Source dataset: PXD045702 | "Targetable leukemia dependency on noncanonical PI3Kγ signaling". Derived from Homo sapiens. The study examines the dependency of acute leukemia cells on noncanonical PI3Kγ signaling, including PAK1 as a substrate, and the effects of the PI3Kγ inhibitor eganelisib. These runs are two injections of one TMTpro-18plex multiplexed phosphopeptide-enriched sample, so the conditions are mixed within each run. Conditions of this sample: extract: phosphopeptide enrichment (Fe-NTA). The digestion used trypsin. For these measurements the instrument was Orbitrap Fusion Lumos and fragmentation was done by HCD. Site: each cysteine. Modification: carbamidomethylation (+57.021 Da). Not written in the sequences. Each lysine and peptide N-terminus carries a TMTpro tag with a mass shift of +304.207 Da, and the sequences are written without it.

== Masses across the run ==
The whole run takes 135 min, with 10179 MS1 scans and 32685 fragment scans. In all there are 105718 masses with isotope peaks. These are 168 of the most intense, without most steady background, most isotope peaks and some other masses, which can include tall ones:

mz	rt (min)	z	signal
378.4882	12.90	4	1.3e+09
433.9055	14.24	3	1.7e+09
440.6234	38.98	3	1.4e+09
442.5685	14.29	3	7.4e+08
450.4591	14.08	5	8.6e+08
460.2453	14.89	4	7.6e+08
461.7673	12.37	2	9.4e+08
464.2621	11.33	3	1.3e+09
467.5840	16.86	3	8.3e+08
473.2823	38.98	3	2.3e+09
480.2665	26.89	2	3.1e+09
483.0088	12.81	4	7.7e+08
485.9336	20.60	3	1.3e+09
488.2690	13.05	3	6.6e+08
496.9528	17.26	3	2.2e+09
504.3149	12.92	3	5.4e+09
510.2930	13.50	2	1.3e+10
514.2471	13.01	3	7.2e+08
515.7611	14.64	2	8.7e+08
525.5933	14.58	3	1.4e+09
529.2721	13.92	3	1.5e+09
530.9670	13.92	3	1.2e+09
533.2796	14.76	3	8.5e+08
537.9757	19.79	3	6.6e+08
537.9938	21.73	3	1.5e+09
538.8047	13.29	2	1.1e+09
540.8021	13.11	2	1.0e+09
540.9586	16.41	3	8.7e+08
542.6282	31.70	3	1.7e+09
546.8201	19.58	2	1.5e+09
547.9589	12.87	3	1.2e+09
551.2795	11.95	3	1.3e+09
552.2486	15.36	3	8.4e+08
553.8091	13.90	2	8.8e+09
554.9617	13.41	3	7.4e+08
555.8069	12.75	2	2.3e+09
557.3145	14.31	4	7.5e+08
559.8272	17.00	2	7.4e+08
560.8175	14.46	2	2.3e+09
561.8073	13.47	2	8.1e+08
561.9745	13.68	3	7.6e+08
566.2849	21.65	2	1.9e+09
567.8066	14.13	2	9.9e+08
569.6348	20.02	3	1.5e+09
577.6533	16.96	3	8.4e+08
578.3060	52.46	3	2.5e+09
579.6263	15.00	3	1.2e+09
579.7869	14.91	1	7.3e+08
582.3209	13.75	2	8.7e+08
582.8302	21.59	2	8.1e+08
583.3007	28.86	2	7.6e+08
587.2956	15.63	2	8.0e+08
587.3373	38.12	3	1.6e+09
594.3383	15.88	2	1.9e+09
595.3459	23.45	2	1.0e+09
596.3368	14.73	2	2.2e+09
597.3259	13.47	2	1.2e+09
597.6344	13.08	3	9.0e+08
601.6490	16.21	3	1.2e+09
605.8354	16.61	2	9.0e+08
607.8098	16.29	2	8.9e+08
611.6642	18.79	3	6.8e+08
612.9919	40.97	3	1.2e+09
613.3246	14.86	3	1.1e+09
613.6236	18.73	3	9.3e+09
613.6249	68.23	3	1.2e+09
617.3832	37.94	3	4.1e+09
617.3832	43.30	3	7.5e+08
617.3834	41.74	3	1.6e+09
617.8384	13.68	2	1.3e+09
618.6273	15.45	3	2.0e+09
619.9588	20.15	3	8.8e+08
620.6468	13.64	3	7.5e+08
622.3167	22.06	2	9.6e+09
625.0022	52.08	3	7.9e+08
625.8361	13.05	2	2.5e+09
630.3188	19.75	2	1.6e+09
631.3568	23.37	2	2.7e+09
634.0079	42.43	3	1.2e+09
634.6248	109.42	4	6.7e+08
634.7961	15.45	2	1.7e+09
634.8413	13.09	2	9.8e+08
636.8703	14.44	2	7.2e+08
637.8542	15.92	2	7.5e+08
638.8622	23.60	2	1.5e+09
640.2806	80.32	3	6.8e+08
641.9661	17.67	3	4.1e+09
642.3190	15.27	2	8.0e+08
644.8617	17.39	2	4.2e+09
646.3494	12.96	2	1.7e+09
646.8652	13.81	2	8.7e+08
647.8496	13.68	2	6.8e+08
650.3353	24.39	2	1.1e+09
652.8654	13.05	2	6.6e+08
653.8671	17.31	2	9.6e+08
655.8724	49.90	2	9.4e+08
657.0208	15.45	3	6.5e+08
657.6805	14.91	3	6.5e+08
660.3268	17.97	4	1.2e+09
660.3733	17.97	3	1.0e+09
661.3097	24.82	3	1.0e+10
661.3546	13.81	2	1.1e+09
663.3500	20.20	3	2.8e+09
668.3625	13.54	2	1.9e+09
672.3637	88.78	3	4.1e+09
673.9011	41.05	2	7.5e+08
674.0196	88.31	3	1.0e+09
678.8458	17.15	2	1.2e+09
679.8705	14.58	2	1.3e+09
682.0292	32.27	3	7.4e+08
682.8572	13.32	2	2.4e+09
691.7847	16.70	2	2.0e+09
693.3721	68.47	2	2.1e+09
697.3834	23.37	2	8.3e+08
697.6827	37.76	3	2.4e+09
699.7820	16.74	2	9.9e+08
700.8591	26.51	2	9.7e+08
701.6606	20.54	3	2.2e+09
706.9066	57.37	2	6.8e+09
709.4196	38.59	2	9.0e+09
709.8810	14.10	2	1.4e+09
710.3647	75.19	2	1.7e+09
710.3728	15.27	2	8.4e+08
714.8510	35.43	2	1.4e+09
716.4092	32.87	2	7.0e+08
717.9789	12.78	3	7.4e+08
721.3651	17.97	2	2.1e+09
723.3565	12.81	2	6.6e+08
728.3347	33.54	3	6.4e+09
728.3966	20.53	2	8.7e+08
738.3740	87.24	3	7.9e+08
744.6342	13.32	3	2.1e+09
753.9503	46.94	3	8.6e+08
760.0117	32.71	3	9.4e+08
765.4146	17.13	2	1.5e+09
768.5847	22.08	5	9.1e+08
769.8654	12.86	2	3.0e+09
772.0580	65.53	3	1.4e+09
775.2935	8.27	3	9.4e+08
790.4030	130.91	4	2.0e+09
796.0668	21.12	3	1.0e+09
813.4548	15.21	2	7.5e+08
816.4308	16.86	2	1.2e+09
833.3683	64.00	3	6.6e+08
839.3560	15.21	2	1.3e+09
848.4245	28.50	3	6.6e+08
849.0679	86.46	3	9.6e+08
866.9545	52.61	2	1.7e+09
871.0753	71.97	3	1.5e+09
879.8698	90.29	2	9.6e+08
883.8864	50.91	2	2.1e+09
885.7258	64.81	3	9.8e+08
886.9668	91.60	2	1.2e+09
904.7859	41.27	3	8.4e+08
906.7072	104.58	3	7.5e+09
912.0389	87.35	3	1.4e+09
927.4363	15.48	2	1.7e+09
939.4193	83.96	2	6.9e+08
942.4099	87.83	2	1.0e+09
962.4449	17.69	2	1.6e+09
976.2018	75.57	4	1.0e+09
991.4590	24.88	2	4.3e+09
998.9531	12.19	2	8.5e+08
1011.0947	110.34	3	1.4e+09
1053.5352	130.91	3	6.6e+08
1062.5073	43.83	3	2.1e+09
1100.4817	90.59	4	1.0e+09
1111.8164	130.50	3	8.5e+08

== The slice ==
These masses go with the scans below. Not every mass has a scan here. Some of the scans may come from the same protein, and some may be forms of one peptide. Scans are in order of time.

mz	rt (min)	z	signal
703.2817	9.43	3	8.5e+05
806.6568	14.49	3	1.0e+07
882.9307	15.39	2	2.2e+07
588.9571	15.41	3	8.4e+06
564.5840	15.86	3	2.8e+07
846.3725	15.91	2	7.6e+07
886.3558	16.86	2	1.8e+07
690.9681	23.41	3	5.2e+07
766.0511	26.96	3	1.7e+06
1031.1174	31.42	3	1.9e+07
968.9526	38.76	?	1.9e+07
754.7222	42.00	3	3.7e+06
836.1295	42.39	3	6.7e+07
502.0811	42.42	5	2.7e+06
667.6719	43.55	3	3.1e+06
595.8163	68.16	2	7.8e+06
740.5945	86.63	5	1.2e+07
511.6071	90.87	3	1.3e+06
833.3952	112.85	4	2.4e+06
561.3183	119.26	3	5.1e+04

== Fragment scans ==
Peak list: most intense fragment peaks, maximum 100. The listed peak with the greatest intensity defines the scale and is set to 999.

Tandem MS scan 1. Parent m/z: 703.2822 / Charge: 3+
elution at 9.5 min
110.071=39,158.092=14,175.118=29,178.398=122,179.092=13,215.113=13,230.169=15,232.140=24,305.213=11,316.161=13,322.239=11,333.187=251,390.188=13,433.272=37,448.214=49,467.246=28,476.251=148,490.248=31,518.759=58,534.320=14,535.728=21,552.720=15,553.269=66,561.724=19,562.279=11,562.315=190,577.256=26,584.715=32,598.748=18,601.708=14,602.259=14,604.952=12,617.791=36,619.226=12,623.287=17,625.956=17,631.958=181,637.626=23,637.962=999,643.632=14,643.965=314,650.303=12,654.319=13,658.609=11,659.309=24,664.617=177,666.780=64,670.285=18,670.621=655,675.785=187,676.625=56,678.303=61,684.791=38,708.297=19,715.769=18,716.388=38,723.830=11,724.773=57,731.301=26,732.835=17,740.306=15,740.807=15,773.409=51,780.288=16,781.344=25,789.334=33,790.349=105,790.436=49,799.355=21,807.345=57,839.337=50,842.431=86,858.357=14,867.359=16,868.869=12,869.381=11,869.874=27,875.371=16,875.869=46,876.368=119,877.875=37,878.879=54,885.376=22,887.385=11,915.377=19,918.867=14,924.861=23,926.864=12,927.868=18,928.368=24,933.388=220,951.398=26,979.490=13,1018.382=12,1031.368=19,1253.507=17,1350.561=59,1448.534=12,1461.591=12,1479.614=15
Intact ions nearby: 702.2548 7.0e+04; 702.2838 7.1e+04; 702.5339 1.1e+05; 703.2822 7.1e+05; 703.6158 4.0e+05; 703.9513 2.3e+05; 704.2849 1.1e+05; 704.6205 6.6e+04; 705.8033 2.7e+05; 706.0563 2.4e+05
Peak annotations:
ion	m/z
immonium H	110.071
y1-NH3	158.092
y1	175.118
y2-NH3	215.113
y2	232.140
tag ion	305.213
y3-NH3	316.161
y3	333.187
b1	433.272
y4	448.214
b7-H3PO4++	490.248
b8-H3PO4++	518.759
a2	534.320
y10-H3PO4++	535.728
b2	562.315
y5	577.256
y10++	584.715
b9-H3PO4++	602.259
y11-H3PO4++	619.226
b10-H3PO4++	666.780
prec-H3PO4+++	670.621
y6	678.303
b10++	715.769
b4	716.388
y14-H3PO4++	724.773
b5	773.409
y7-H2O	789.334
y7	807.345
b13-H3PO4++	839.337
b6-H3PO4	842.431
y8-H3PO4	876.368
y9-H3PO4	933.388
b7-H3PO4	979.490
y9	1031.368
y14-H3PO4	1448.534
Proposed peptide: QEPGGS[Phospho]HGS[Phospho]ETEDTGR, probability 0.99
Protein: G patch domain-containing protein 8 (GPATCH8, Q9UKJ3)

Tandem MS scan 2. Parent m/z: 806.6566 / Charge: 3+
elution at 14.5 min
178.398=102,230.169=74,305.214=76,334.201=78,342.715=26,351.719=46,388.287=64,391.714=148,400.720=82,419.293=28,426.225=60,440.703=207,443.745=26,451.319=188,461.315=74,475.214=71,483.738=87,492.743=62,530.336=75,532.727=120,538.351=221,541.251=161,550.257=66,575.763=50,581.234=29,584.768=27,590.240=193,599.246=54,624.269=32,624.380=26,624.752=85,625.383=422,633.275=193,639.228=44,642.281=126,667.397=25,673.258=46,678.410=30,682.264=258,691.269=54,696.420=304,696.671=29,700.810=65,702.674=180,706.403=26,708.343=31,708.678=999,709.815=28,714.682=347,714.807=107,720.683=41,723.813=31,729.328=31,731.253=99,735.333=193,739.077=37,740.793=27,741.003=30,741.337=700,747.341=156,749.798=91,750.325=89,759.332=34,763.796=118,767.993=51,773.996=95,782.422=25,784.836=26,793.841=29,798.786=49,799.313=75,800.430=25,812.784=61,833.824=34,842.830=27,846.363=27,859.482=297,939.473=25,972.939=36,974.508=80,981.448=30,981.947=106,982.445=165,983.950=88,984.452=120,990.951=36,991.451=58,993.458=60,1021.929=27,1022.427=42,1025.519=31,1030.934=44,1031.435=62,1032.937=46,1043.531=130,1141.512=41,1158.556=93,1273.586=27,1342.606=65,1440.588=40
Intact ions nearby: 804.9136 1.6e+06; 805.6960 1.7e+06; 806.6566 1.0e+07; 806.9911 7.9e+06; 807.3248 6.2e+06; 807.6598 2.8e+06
Peak annotations:
ion	m/z
tag ion	305.214
b3-H3PO4++	334.201
b4-H3PO4++	391.714
b4++	440.703
y1	451.319
b1	461.315
b5-H3PO4++	475.214
b2-H3PO4	530.336
b6-H3PO4++	532.727
y2	538.351
b7-H3PO4++	590.240
y3	625.383
b7++	639.228
b3-H3PO4	667.397
y4-H2O	678.410
y4	696.420
b9-H3PO4++	731.253
prec-H3PO4+++	773.996
b4-H3PO4	782.422
b10-H3PO4++	812.784
y5	859.482
y6	974.508
y7-H3PO4	1043.531
y7	1141.512
y8-H3PO4	1158.556
y9-H3PO4	1273.586
y10-H3PO4	1440.588
Proposed peptide: RS[Phospho]HDS[Phospho]DDS[Phospho]DYASSK, probability 0.99
Protein: G patch domain-containing protein 8 (GPATCH8, Q9UKJ3)

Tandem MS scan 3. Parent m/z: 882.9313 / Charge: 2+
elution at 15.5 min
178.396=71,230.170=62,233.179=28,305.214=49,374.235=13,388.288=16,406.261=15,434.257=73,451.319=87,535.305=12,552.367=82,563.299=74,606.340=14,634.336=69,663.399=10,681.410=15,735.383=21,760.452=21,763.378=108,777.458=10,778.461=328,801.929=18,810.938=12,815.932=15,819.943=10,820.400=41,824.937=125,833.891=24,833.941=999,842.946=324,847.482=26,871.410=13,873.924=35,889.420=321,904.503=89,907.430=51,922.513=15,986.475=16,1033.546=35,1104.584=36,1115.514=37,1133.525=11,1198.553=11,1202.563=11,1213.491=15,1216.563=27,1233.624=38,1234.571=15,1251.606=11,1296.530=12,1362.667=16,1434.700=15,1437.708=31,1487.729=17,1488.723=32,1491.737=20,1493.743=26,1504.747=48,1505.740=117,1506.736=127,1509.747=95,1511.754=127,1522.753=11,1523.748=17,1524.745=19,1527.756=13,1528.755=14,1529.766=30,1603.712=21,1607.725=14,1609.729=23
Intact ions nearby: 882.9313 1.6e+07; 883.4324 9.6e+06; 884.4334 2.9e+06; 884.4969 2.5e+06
Peak annotations:
ion	m/z
tag ion	305.214
a1	406.261
b1	434.257
y1	451.319
a2	535.305
y2	552.367
b2	563.299
a3	606.340
b3	634.336
y3-H2O	663.399
y3	681.410
a4	735.383
y4-H2O	760.452
b4	763.378
y4	778.461
b5	820.400
prec-H3PO4++	833.941
y5-H3PO4	847.482
prec-H2O++	873.924
b6-H3PO4	889.420
y6-H3PO4	904.503
b7-H3PO4	986.475
y7-H3PO4	1033.546
y8-H3PO4	1104.584
b8-H3PO4	1115.514
y8	1202.563
b8	1213.491
b9-H3PO4	1216.563
y9-H3PO4	1233.624
b9-H2O	1296.530
Proposed peptide: EEAEGS[Phospho]PETK, probability 0.99
Protein: Rho GTPase-activating protein 30 (ARHGAP30, Q7Z6I6)

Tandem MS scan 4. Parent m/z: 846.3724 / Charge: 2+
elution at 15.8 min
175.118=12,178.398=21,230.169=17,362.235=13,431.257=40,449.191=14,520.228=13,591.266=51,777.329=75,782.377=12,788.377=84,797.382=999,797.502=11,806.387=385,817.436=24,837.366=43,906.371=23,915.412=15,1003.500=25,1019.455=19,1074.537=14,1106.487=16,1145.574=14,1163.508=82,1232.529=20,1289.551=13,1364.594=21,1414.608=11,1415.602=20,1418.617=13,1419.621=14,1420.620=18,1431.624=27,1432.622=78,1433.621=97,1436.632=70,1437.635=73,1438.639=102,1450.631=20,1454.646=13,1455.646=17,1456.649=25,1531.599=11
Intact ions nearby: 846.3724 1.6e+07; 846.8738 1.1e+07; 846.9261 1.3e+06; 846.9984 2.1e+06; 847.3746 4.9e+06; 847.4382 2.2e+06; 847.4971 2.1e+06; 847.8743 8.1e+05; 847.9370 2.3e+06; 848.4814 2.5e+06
Peak annotations:
ion	m/z
y1	175.118
b1	362.235
b2-H3PO4	431.257
y4	449.191
y5	520.228
y6	591.266
y8	777.329
prec-H3PO4++	797.382
b6-H3PO4	817.436
prec-H2O++	837.366
y9	906.371
b6	915.412
b8-H3PO4	1003.500
y10	1019.455
b9-H3PO4	1074.537
y11	1106.487
b10-H3PO4	1145.574
y12	1163.508
y13-H3PO4	1232.529
Proposed peptide: GS[Phospho]GSLEGEAAGCGR, probability 0.99
Protein: Rho GTPase-activating protein 30 (ARHGAP30, Q7Z6I6)

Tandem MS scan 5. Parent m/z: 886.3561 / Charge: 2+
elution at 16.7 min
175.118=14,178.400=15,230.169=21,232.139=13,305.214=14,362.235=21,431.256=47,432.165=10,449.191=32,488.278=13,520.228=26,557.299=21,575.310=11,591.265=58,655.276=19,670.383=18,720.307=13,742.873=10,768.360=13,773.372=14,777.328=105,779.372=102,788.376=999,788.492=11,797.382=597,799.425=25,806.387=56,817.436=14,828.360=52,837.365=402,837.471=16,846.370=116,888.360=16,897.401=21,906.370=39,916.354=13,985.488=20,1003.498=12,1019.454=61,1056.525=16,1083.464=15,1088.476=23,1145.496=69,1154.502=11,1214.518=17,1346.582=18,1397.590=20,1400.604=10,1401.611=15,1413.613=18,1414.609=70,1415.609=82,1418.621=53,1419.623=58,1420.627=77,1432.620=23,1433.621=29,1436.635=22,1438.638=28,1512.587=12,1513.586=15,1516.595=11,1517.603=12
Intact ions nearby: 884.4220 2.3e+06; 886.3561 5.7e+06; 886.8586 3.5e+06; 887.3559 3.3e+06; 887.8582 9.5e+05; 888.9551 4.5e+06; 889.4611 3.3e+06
Compared with scan 4, this peptide measures about 79.97 Da heavier. The peaks in common include scan 4's b1, y1, y4, y5, y6, y8, y9 and y10.
Peak annotations:
ion	m/z
y1	175.118
y2	232.139
tag ion	305.214
b1	362.235
b2-H3PO4	431.256
y4-NH3	432.165
y4	449.191
b3-H3PO4	488.278
y5	520.228
y6	591.265
b4-H3PO4	655.276
y7	720.307
b5-H3PO4	768.360
y8	777.328
prec-H3PO4++	837.365
y9-H2O	888.360
b6-H3PO4	897.401
y9	906.370
y10	1019.454
b8-H3PO4	1083.464
y11-H3PO4	1088.476
y12-H3PO4	1145.496
b9-H3PO4	1154.502
Proposed peptide: GS[Phospho]GS[Phospho]LEGEAAGCGR, probability 0.99
Protein: Rho GTPase-activating protein 30 (ARHGAP30, Q7Z6I6)

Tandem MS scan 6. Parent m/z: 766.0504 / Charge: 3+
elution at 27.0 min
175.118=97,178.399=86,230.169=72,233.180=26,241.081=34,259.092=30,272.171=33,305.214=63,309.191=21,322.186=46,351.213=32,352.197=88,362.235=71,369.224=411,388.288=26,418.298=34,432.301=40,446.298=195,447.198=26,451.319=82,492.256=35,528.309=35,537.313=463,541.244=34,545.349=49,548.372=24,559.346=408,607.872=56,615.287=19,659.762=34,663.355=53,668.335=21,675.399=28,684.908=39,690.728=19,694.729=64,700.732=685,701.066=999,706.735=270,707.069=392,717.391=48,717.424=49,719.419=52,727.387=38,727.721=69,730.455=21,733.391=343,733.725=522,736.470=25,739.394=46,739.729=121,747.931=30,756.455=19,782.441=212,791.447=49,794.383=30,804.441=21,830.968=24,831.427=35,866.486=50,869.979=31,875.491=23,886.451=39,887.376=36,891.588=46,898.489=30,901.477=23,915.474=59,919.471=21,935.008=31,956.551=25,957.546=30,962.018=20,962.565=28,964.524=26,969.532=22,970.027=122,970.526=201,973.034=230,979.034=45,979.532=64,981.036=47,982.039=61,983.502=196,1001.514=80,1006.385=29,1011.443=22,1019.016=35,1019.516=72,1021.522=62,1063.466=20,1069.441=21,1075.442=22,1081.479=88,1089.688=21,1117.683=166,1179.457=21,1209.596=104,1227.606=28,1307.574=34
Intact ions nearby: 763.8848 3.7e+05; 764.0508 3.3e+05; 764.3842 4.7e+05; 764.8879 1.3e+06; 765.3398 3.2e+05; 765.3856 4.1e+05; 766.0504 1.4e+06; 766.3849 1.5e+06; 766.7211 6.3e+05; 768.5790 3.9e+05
Peak annotations:
ion	m/z
y1	175.118
y2	272.171
tag ion	305.214
y3-H2O	351.213
y3-NH3	352.197
b1	362.235
y3	369.224
b3++	446.298
y5	537.313
y11-H3PO4++	541.244
b5++	559.346
b6++	607.872
y7-H3PO4	663.355
b8++	684.908
b9-H3PO4++	719.419
prec-H3PO4+++	733.391
prec-H3PO4+++ 13C	733.725
b10-H3PO4++	747.931
internal PKPE	756.455
b11-H3PO4++	831.427
y9-H3PO4	887.376
b3	891.588
b13-H3PO4++	915.474
y11-H3PO4	1081.479
a5	1089.688
b5	1117.683
y11	1179.457
y13-H3PO4	1307.574
Proposed peptide: GPKPEPPGS[Phospho]GS[Phospho]PAPPR, probability 0.99
Protein: G patch domain-containing protein 8 (GPATCH8, Q9UKJ3)

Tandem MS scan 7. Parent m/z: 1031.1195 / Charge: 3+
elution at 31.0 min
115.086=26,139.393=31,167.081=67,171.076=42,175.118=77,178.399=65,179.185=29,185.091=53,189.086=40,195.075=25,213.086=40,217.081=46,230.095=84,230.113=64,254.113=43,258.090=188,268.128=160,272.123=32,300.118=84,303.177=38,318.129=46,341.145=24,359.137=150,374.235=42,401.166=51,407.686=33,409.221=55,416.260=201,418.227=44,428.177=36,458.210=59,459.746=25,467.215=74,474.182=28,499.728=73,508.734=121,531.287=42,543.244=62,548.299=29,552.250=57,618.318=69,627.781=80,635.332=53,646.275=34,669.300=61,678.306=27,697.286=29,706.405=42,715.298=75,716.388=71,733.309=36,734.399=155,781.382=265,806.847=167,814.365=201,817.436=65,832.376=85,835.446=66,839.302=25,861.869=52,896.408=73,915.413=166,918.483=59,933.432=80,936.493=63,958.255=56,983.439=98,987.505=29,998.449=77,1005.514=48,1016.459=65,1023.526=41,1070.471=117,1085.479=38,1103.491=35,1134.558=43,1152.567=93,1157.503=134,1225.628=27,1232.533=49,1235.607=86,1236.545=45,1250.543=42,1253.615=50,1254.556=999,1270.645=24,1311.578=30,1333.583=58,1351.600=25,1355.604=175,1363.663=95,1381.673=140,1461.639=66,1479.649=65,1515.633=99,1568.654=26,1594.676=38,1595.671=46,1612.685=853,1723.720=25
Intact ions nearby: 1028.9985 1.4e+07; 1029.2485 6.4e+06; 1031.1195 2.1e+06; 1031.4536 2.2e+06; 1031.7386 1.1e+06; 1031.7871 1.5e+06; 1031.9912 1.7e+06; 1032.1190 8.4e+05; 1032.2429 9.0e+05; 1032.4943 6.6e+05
Peak annotations:
ion	m/z
internal PS-H2O	167.081
internal TS-H2O	171.076
y1	175.118
internal PS	185.091
internal TS	189.086
internal SE	217.081
internal PC-CO	230.095
internal TQ	230.113
internal PSS-H2O	254.113
internal PC	258.090
internal PSS	272.123
internal TSE-H2O	300.118
y2	303.177
internal TSE	318.129
internal PCT	359.137
y3	416.260
internal PSSSD	474.182
y4	531.287
b3-H3PO4	548.299
y5	618.318
y11++	627.781
b4-H3PO4	635.332
b3	646.275
y12-H2O++	669.300
y12++	678.306
b4-H2O	715.298
b4	733.309
b5-H3PO4	734.399
y6	781.382
y14++	806.847
b5-H2O	814.365
b5	832.376
b6-H3PO4	835.446
y15-H2O++	861.869
y7	896.408
b6-H2O	915.413
b7-H3PO4	936.493
y8	983.439
prec-H3PO4+++	998.449
b7-H2O	1016.459
b8-H3PO4	1023.526
y9	1070.471
b8-H2O	1103.491
b9-H3PO4	1152.567
y10	1157.503
b9-H2O	1232.533
y11-H2O	1236.545
b9	1250.543
b10-H3PO4	1253.615
y11	1254.556
b10-H2O	1333.583
b10	1351.600
y12	1355.604
b11-H3PO4	1381.673
b11-H2O	1461.639
b11	1479.649
y13	1515.633
y14-H2O	1594.676
y14-NH3	1595.671
y14	1612.685
y15-NH3	1723.720
Proposed peptide: S[Phospho]SSSVTTSETQPCTPSSSDYSDLQR, probability 0.65; else SS[Phospho]SSVTTSETQPCTPSSSDYSDLQR, probability 0.20; else SSS[Phospho]SVTTSETQPCTPSSSDYSDLQR, probability 0.10
Protein: Vasodilator-stimulated phosphoprotein (VASP, P50552)

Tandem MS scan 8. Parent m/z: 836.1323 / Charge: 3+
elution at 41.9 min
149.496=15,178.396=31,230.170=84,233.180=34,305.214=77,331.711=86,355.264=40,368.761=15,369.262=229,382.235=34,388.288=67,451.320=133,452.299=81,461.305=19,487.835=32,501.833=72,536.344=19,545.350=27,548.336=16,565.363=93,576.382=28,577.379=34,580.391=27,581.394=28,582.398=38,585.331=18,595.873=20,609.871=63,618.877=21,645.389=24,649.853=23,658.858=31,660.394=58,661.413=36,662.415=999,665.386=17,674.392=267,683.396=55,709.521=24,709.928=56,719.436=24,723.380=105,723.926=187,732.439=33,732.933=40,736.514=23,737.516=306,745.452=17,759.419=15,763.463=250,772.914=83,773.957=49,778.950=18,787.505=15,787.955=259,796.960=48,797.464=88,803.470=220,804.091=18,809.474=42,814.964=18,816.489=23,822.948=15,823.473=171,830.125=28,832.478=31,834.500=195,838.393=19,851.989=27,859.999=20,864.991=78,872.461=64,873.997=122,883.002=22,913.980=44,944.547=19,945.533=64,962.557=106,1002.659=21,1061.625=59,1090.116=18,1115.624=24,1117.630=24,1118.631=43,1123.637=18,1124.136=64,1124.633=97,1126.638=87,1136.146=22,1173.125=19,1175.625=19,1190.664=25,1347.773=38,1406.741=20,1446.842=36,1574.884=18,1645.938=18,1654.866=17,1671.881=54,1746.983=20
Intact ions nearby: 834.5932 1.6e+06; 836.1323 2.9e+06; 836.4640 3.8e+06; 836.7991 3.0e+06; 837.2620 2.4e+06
Peak annotations:
ion	m/z
tag ion	305.214
y3++	331.711
b1++	369.262
y4++	382.235
y1	451.320
b3-H3PO4++	452.299
b4-H3PO4++	501.833
b5-H3PO4++	545.350
y2-NH3	548.336
y2	565.363
b5-H2O++	585.331
b6-H3PO4++	609.871
y3-NH3	645.389
b6-H2O++	649.853
b6++	658.858
y3	662.415
b7-H3PO4++	674.392
a1	709.521
b7++	723.380
b8-H3PO4++	723.926
b1	737.516
y4-H2O	745.452
y4	763.463
b8++	772.914
b9-H3PO4++	787.955
prec-H3PO4+++	803.470
y5-H2O	816.489
b10-H3PO4++	823.473
prec-H2O+++	830.125
y5	834.500
b10++	872.461
b11-H3PO4++	873.997
b11-H2O++	913.980
y6-H2O	944.547
y6-NH3	945.533
y6	962.557
b4-H3PO4	1002.659
y7	1061.625
y8	1190.664
b7-H3PO4	1347.773
y10	1406.741
b8-H3PO4	1446.842
b10-H3PO4	1645.938
b9-H2O	1654.866
y13-H3PO4	1671.881
b11-H3PO4	1746.983
Proposed peptide: KPS[Phospho]VSEEVQATPNK, probability 0.99
Protein: G patch domain-containing protein 8 (GPATCH8, Q9UKJ3)

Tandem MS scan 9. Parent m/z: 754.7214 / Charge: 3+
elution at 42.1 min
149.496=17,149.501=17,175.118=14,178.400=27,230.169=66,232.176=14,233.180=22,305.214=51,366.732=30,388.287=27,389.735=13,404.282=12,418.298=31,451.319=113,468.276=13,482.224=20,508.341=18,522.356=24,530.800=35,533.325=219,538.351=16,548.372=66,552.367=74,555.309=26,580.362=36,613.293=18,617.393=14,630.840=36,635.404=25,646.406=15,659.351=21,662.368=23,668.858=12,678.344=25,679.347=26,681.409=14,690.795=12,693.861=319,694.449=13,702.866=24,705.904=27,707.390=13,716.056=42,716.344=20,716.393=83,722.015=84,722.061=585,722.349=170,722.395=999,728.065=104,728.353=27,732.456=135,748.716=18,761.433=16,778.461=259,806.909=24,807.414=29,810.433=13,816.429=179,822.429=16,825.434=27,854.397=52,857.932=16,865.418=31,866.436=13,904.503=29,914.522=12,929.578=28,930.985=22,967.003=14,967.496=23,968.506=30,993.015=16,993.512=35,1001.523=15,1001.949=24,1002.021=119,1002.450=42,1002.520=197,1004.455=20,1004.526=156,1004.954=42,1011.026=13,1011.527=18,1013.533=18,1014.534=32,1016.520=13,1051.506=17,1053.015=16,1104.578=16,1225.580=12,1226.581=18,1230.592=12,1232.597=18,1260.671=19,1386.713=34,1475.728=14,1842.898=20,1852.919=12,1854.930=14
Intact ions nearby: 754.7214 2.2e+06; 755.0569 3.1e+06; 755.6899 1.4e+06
Against scan 3, this peptide measures about 497.29 Da heavier. Recurring here: scan 3's y1, y2, y3 and y4. Moved by the same mass: scan 3's b4 to 1260.671 (b8 here).
Peak annotations:
ion	m/z
tag ion	305.214
y4++	389.735
b1	418.298
y1	451.319
b6++	530.800
b2	533.325
y2	552.367
b8++	630.840
b3	646.406
b9++	659.351
y3	681.409
b10-H3PO4++	693.861
prec-H3PO4+++	722.061
prec-H3PO4+++ 13C	722.395
prec-H2O+++	748.716
y4-NH3	761.433
y4	778.461
b12-H3PO4++	806.909
b12-H3PO4++ 13C	807.414
y12-H3PO4++	816.429
y12++	865.418
y6-H3PO4	904.503
b5-NH3	914.522
y8-H3PO4	1104.578
b8	1260.671
b10-H3PO4	1386.713
Proposed peptide: LDIREEAEGS[Phospho]PETK, probability 0.99
Protein: Rho GTPase-activating protein 30 (ARHGAP30, Q7Z6I6)

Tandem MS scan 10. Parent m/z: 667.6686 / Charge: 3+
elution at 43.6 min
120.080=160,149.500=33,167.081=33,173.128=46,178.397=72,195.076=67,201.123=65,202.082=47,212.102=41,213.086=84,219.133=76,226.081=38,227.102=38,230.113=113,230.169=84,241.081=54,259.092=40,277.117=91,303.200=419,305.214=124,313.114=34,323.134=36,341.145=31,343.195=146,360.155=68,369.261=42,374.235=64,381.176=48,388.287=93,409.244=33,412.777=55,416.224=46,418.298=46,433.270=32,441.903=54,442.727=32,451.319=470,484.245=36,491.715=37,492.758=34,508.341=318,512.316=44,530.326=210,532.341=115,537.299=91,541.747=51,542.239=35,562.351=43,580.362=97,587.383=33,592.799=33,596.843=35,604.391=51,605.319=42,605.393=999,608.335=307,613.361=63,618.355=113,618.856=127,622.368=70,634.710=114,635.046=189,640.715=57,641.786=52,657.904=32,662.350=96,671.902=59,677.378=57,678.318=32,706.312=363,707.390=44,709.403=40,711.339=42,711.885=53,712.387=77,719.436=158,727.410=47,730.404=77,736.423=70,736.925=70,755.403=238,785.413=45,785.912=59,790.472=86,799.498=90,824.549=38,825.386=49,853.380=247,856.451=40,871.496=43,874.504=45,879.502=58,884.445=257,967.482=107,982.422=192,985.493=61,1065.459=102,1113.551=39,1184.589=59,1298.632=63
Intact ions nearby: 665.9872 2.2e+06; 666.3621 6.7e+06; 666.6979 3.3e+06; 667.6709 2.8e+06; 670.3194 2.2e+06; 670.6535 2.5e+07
Peak annotations:
ion	m/z
immonium F	120.080
internal NP	212.102
internal TQ	230.113
internal FE	277.117
y3++	303.200
tag ion	305.214
y1	451.319
y2	508.341
b2-H3PO4	537.299
y3-H2O	587.383
y3	605.393
b3-H3PO4	608.335
a3	678.318
b3	706.312
y4	719.436
b4-H3PO4	755.403
y5	790.472
a4	825.386
b4	853.380
b5-H3PO4	884.445
b5	982.422
b6-H3PO4	985.493
b6-H2O	1065.459
b7-H3PO4	1113.551
b8-H3PO4	1184.589
b9-H3PO4	1298.632
Proposed peptide: S[Phospho]YAFETQANPGK, probability 0.99
Protein: Rho GTPase-activating protein 30 (ARHGAP30, Q7Z6I6)

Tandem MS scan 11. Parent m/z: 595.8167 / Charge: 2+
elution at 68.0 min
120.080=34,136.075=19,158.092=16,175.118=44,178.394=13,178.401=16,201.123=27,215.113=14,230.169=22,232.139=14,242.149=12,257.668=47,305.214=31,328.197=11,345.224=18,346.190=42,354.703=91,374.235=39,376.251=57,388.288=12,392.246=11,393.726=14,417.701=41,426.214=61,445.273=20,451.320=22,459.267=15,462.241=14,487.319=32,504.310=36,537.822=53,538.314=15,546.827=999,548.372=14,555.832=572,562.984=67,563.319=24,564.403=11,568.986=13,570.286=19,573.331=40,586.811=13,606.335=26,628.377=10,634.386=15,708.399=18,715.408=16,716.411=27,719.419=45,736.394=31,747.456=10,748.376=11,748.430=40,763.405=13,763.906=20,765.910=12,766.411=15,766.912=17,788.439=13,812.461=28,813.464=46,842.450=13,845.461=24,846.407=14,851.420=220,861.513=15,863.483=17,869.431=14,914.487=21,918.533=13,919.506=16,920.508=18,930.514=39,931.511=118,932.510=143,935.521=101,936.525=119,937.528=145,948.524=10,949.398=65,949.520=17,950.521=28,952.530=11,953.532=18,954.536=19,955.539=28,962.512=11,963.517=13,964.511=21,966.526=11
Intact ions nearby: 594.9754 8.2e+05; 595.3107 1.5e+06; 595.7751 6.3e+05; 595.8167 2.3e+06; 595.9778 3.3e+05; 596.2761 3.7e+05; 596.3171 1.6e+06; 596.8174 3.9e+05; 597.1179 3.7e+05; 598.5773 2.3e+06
Peak annotations:
ion	m/z
immonium F	120.080
y1-NH3	158.092
y1	175.118
y2-NH3	215.113
y2	232.139
tag ion	305.214
y3-NH3	328.197
y3	345.224
y4	459.267
b2-H3PO4	487.319
prec-H3PO4++	546.827
prec-H2O++	586.811
y5	606.335
b3-H3PO4	634.386
y6	719.419
b4-H3PO4	748.430
b4	846.407
b5-H3PO4	861.513
b6-H3PO4	918.533
Proposed peptide: S[Phospho]IFNLGR, probability 0.99
Protein: Rho GTPase-activating protein 30 (ARHGAP30, Q7Z6I6) (or a close relative)

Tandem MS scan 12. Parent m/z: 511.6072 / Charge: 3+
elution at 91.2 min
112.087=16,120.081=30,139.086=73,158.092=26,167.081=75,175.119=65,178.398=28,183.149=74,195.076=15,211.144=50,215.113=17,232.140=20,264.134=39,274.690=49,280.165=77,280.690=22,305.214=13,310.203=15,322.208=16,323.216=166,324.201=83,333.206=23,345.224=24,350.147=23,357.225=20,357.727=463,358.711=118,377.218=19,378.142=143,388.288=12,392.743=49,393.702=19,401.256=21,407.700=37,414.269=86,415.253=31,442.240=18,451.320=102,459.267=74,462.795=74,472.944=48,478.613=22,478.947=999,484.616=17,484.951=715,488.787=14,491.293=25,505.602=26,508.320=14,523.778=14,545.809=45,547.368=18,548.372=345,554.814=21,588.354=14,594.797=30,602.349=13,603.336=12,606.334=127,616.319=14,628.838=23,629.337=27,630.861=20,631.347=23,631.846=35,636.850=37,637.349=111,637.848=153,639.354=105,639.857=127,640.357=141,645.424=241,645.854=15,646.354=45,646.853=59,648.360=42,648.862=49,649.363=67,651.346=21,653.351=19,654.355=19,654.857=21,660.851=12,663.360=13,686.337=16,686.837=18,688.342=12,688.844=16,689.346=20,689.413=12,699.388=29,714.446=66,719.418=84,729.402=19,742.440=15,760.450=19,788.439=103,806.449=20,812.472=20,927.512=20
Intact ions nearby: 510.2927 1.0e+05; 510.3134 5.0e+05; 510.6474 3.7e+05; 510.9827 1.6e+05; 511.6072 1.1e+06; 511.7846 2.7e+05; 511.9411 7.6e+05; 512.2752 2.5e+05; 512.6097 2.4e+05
Compared with scan 11, this peptide measures about 342.18 Da heavier. The peaks in common include that scan's y1, y2, y3, y4, y5 and y6.
Peak annotations:
ion	m/z
immonium R-NH3	112.087
immonium F	120.081
y1-NH3	158.092
y1	175.119
y2-NH3	215.113
y2	232.140
tag ion	305.214
b2++	324.201
y3	345.224
b3-H3PO4++	358.711
b3++	407.700
b4-H3PO4++	415.253
y4-NH3	442.240
y4	459.267
prec-H3PO4+++	478.947
b5-H3PO4++	488.787
b1	491.293
prec-H2O+++	505.602
b6-H3PO4++	545.809
b6++	594.797
b7-H3PO4++	602.349
y5	606.334
b8-H3PO4++	630.861
y6	719.418
y7-H3PO4	788.439
Proposed peptide: WRS[Phospho]IFNLGR, probability 0.99
Protein: Rho GTPase-activating protein 30 (ARHGAP30, Q7Z6I6)

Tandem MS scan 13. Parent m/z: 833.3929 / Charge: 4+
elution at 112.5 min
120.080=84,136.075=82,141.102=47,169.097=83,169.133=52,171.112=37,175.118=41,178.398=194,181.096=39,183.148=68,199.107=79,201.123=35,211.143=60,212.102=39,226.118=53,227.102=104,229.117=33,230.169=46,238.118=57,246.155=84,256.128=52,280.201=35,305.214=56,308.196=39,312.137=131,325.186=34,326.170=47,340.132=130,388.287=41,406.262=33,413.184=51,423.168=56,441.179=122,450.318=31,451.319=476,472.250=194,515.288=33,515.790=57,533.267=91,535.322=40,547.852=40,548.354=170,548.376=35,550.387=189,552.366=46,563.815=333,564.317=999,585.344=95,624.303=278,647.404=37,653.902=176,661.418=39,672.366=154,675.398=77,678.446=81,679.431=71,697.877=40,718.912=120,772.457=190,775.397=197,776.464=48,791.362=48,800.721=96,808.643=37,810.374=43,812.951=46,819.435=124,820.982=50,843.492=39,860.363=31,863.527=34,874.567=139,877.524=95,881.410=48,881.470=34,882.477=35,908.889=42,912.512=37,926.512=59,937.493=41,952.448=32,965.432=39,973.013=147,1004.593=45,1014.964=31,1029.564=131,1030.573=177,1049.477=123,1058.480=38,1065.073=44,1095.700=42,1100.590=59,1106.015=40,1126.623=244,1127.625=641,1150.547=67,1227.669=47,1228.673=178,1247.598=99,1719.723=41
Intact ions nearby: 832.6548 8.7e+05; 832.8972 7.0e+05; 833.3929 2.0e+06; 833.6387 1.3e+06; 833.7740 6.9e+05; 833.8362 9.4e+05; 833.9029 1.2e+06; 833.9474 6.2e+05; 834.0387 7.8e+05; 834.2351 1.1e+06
Peak annotations: -
Proposed peptide: not identified

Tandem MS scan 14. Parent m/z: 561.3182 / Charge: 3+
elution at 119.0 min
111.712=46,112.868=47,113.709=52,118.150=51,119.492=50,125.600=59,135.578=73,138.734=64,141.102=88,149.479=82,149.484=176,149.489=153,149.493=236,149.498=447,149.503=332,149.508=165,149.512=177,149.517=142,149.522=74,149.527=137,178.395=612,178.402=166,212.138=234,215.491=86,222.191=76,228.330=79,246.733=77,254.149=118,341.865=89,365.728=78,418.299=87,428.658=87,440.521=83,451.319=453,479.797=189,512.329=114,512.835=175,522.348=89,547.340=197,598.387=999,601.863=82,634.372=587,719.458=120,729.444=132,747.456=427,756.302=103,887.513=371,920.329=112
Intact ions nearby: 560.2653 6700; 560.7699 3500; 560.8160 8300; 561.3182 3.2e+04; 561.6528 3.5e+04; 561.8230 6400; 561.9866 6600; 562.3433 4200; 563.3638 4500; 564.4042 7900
Peak annotations:
ion	m/z
b1	418.299
y1	451.319
b2	547.340
y2	598.387
b3	634.372
a4	719.458
b4-H2O	729.444
b4	747.456
b6-H3PO4	887.513
Proposed peptide: LESIAS[Phospho]VFK, probability 0.95
Protein: G patch domain-containing protein 8 (GPATCH8, Q9UKJ3)

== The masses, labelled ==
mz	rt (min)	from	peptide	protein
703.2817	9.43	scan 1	QEPGGS[Phospho]HGS[Phospho]ETEDTGR	GPATCH8
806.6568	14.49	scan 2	RS[Phospho]HDS[Phospho]DDS[Phospho]DYASSK	GPATCH8
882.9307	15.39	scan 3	EEAEGS[Phospho]PETK	ARHGAP30
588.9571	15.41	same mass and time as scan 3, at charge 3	EEAEGS[Phospho]PETK	ARHGAP30
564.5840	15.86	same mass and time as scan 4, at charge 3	GS[Phospho]GSLEGEAAGCGR	ARHGAP30
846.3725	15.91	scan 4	GS[Phospho]GSLEGEAAGCGR	ARHGAP30
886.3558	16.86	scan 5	GS[Phospho]GS[Phospho]LEGEAAGCGR	ARHGAP30
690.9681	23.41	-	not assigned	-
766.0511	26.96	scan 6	GPKPEPPGS[Phospho]GS[Phospho]PAPPR	GPATCH8
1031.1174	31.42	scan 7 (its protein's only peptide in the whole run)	S[Phospho]SSSVTTSETQPCTPSSSDYSDLQR (site uncertain)	VASP (rests on one peptide)
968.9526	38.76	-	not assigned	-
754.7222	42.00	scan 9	LDIREEAEGS[Phospho]PETK	ARHGAP30
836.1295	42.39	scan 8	KPS[Phospho]VSEEVQATPNK	GPATCH8
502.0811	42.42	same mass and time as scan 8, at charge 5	KPS[Phospho]VSEEVQATPNK	GPATCH8
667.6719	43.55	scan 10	S[Phospho]YAFETQANPGK	ARHGAP30
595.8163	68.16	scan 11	S[Phospho]IFNLGR	ARHGAP30 (or a close relative)
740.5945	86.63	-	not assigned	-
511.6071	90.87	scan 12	WRS[Phospho]IFNLGR	ARHGAP30
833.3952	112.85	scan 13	not assigned	-
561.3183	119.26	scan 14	LESIAS[Phospho]VFK	GPATCH8

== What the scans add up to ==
- Scans 1, 2, 6, 8 and 14: 5 peptides of G patch domain-containing protein 8 (GPATCH8, Q9UKJ3). These scans cover residues 312-320, 645-660, 730-745, 907-920 and 1105-1118 of its 1502 residues.
- Scans 3, 4, 5, 9, 10, 11 and 12: 6 peptides of Rho GTPase-activating protein 30 (ARHGAP30, Q7Z6I6). These scans cover residues 289-297, 629-642, 669-682 and 1086-1097 of its 1101 residues. 1 of the peptides could also come from a close relative.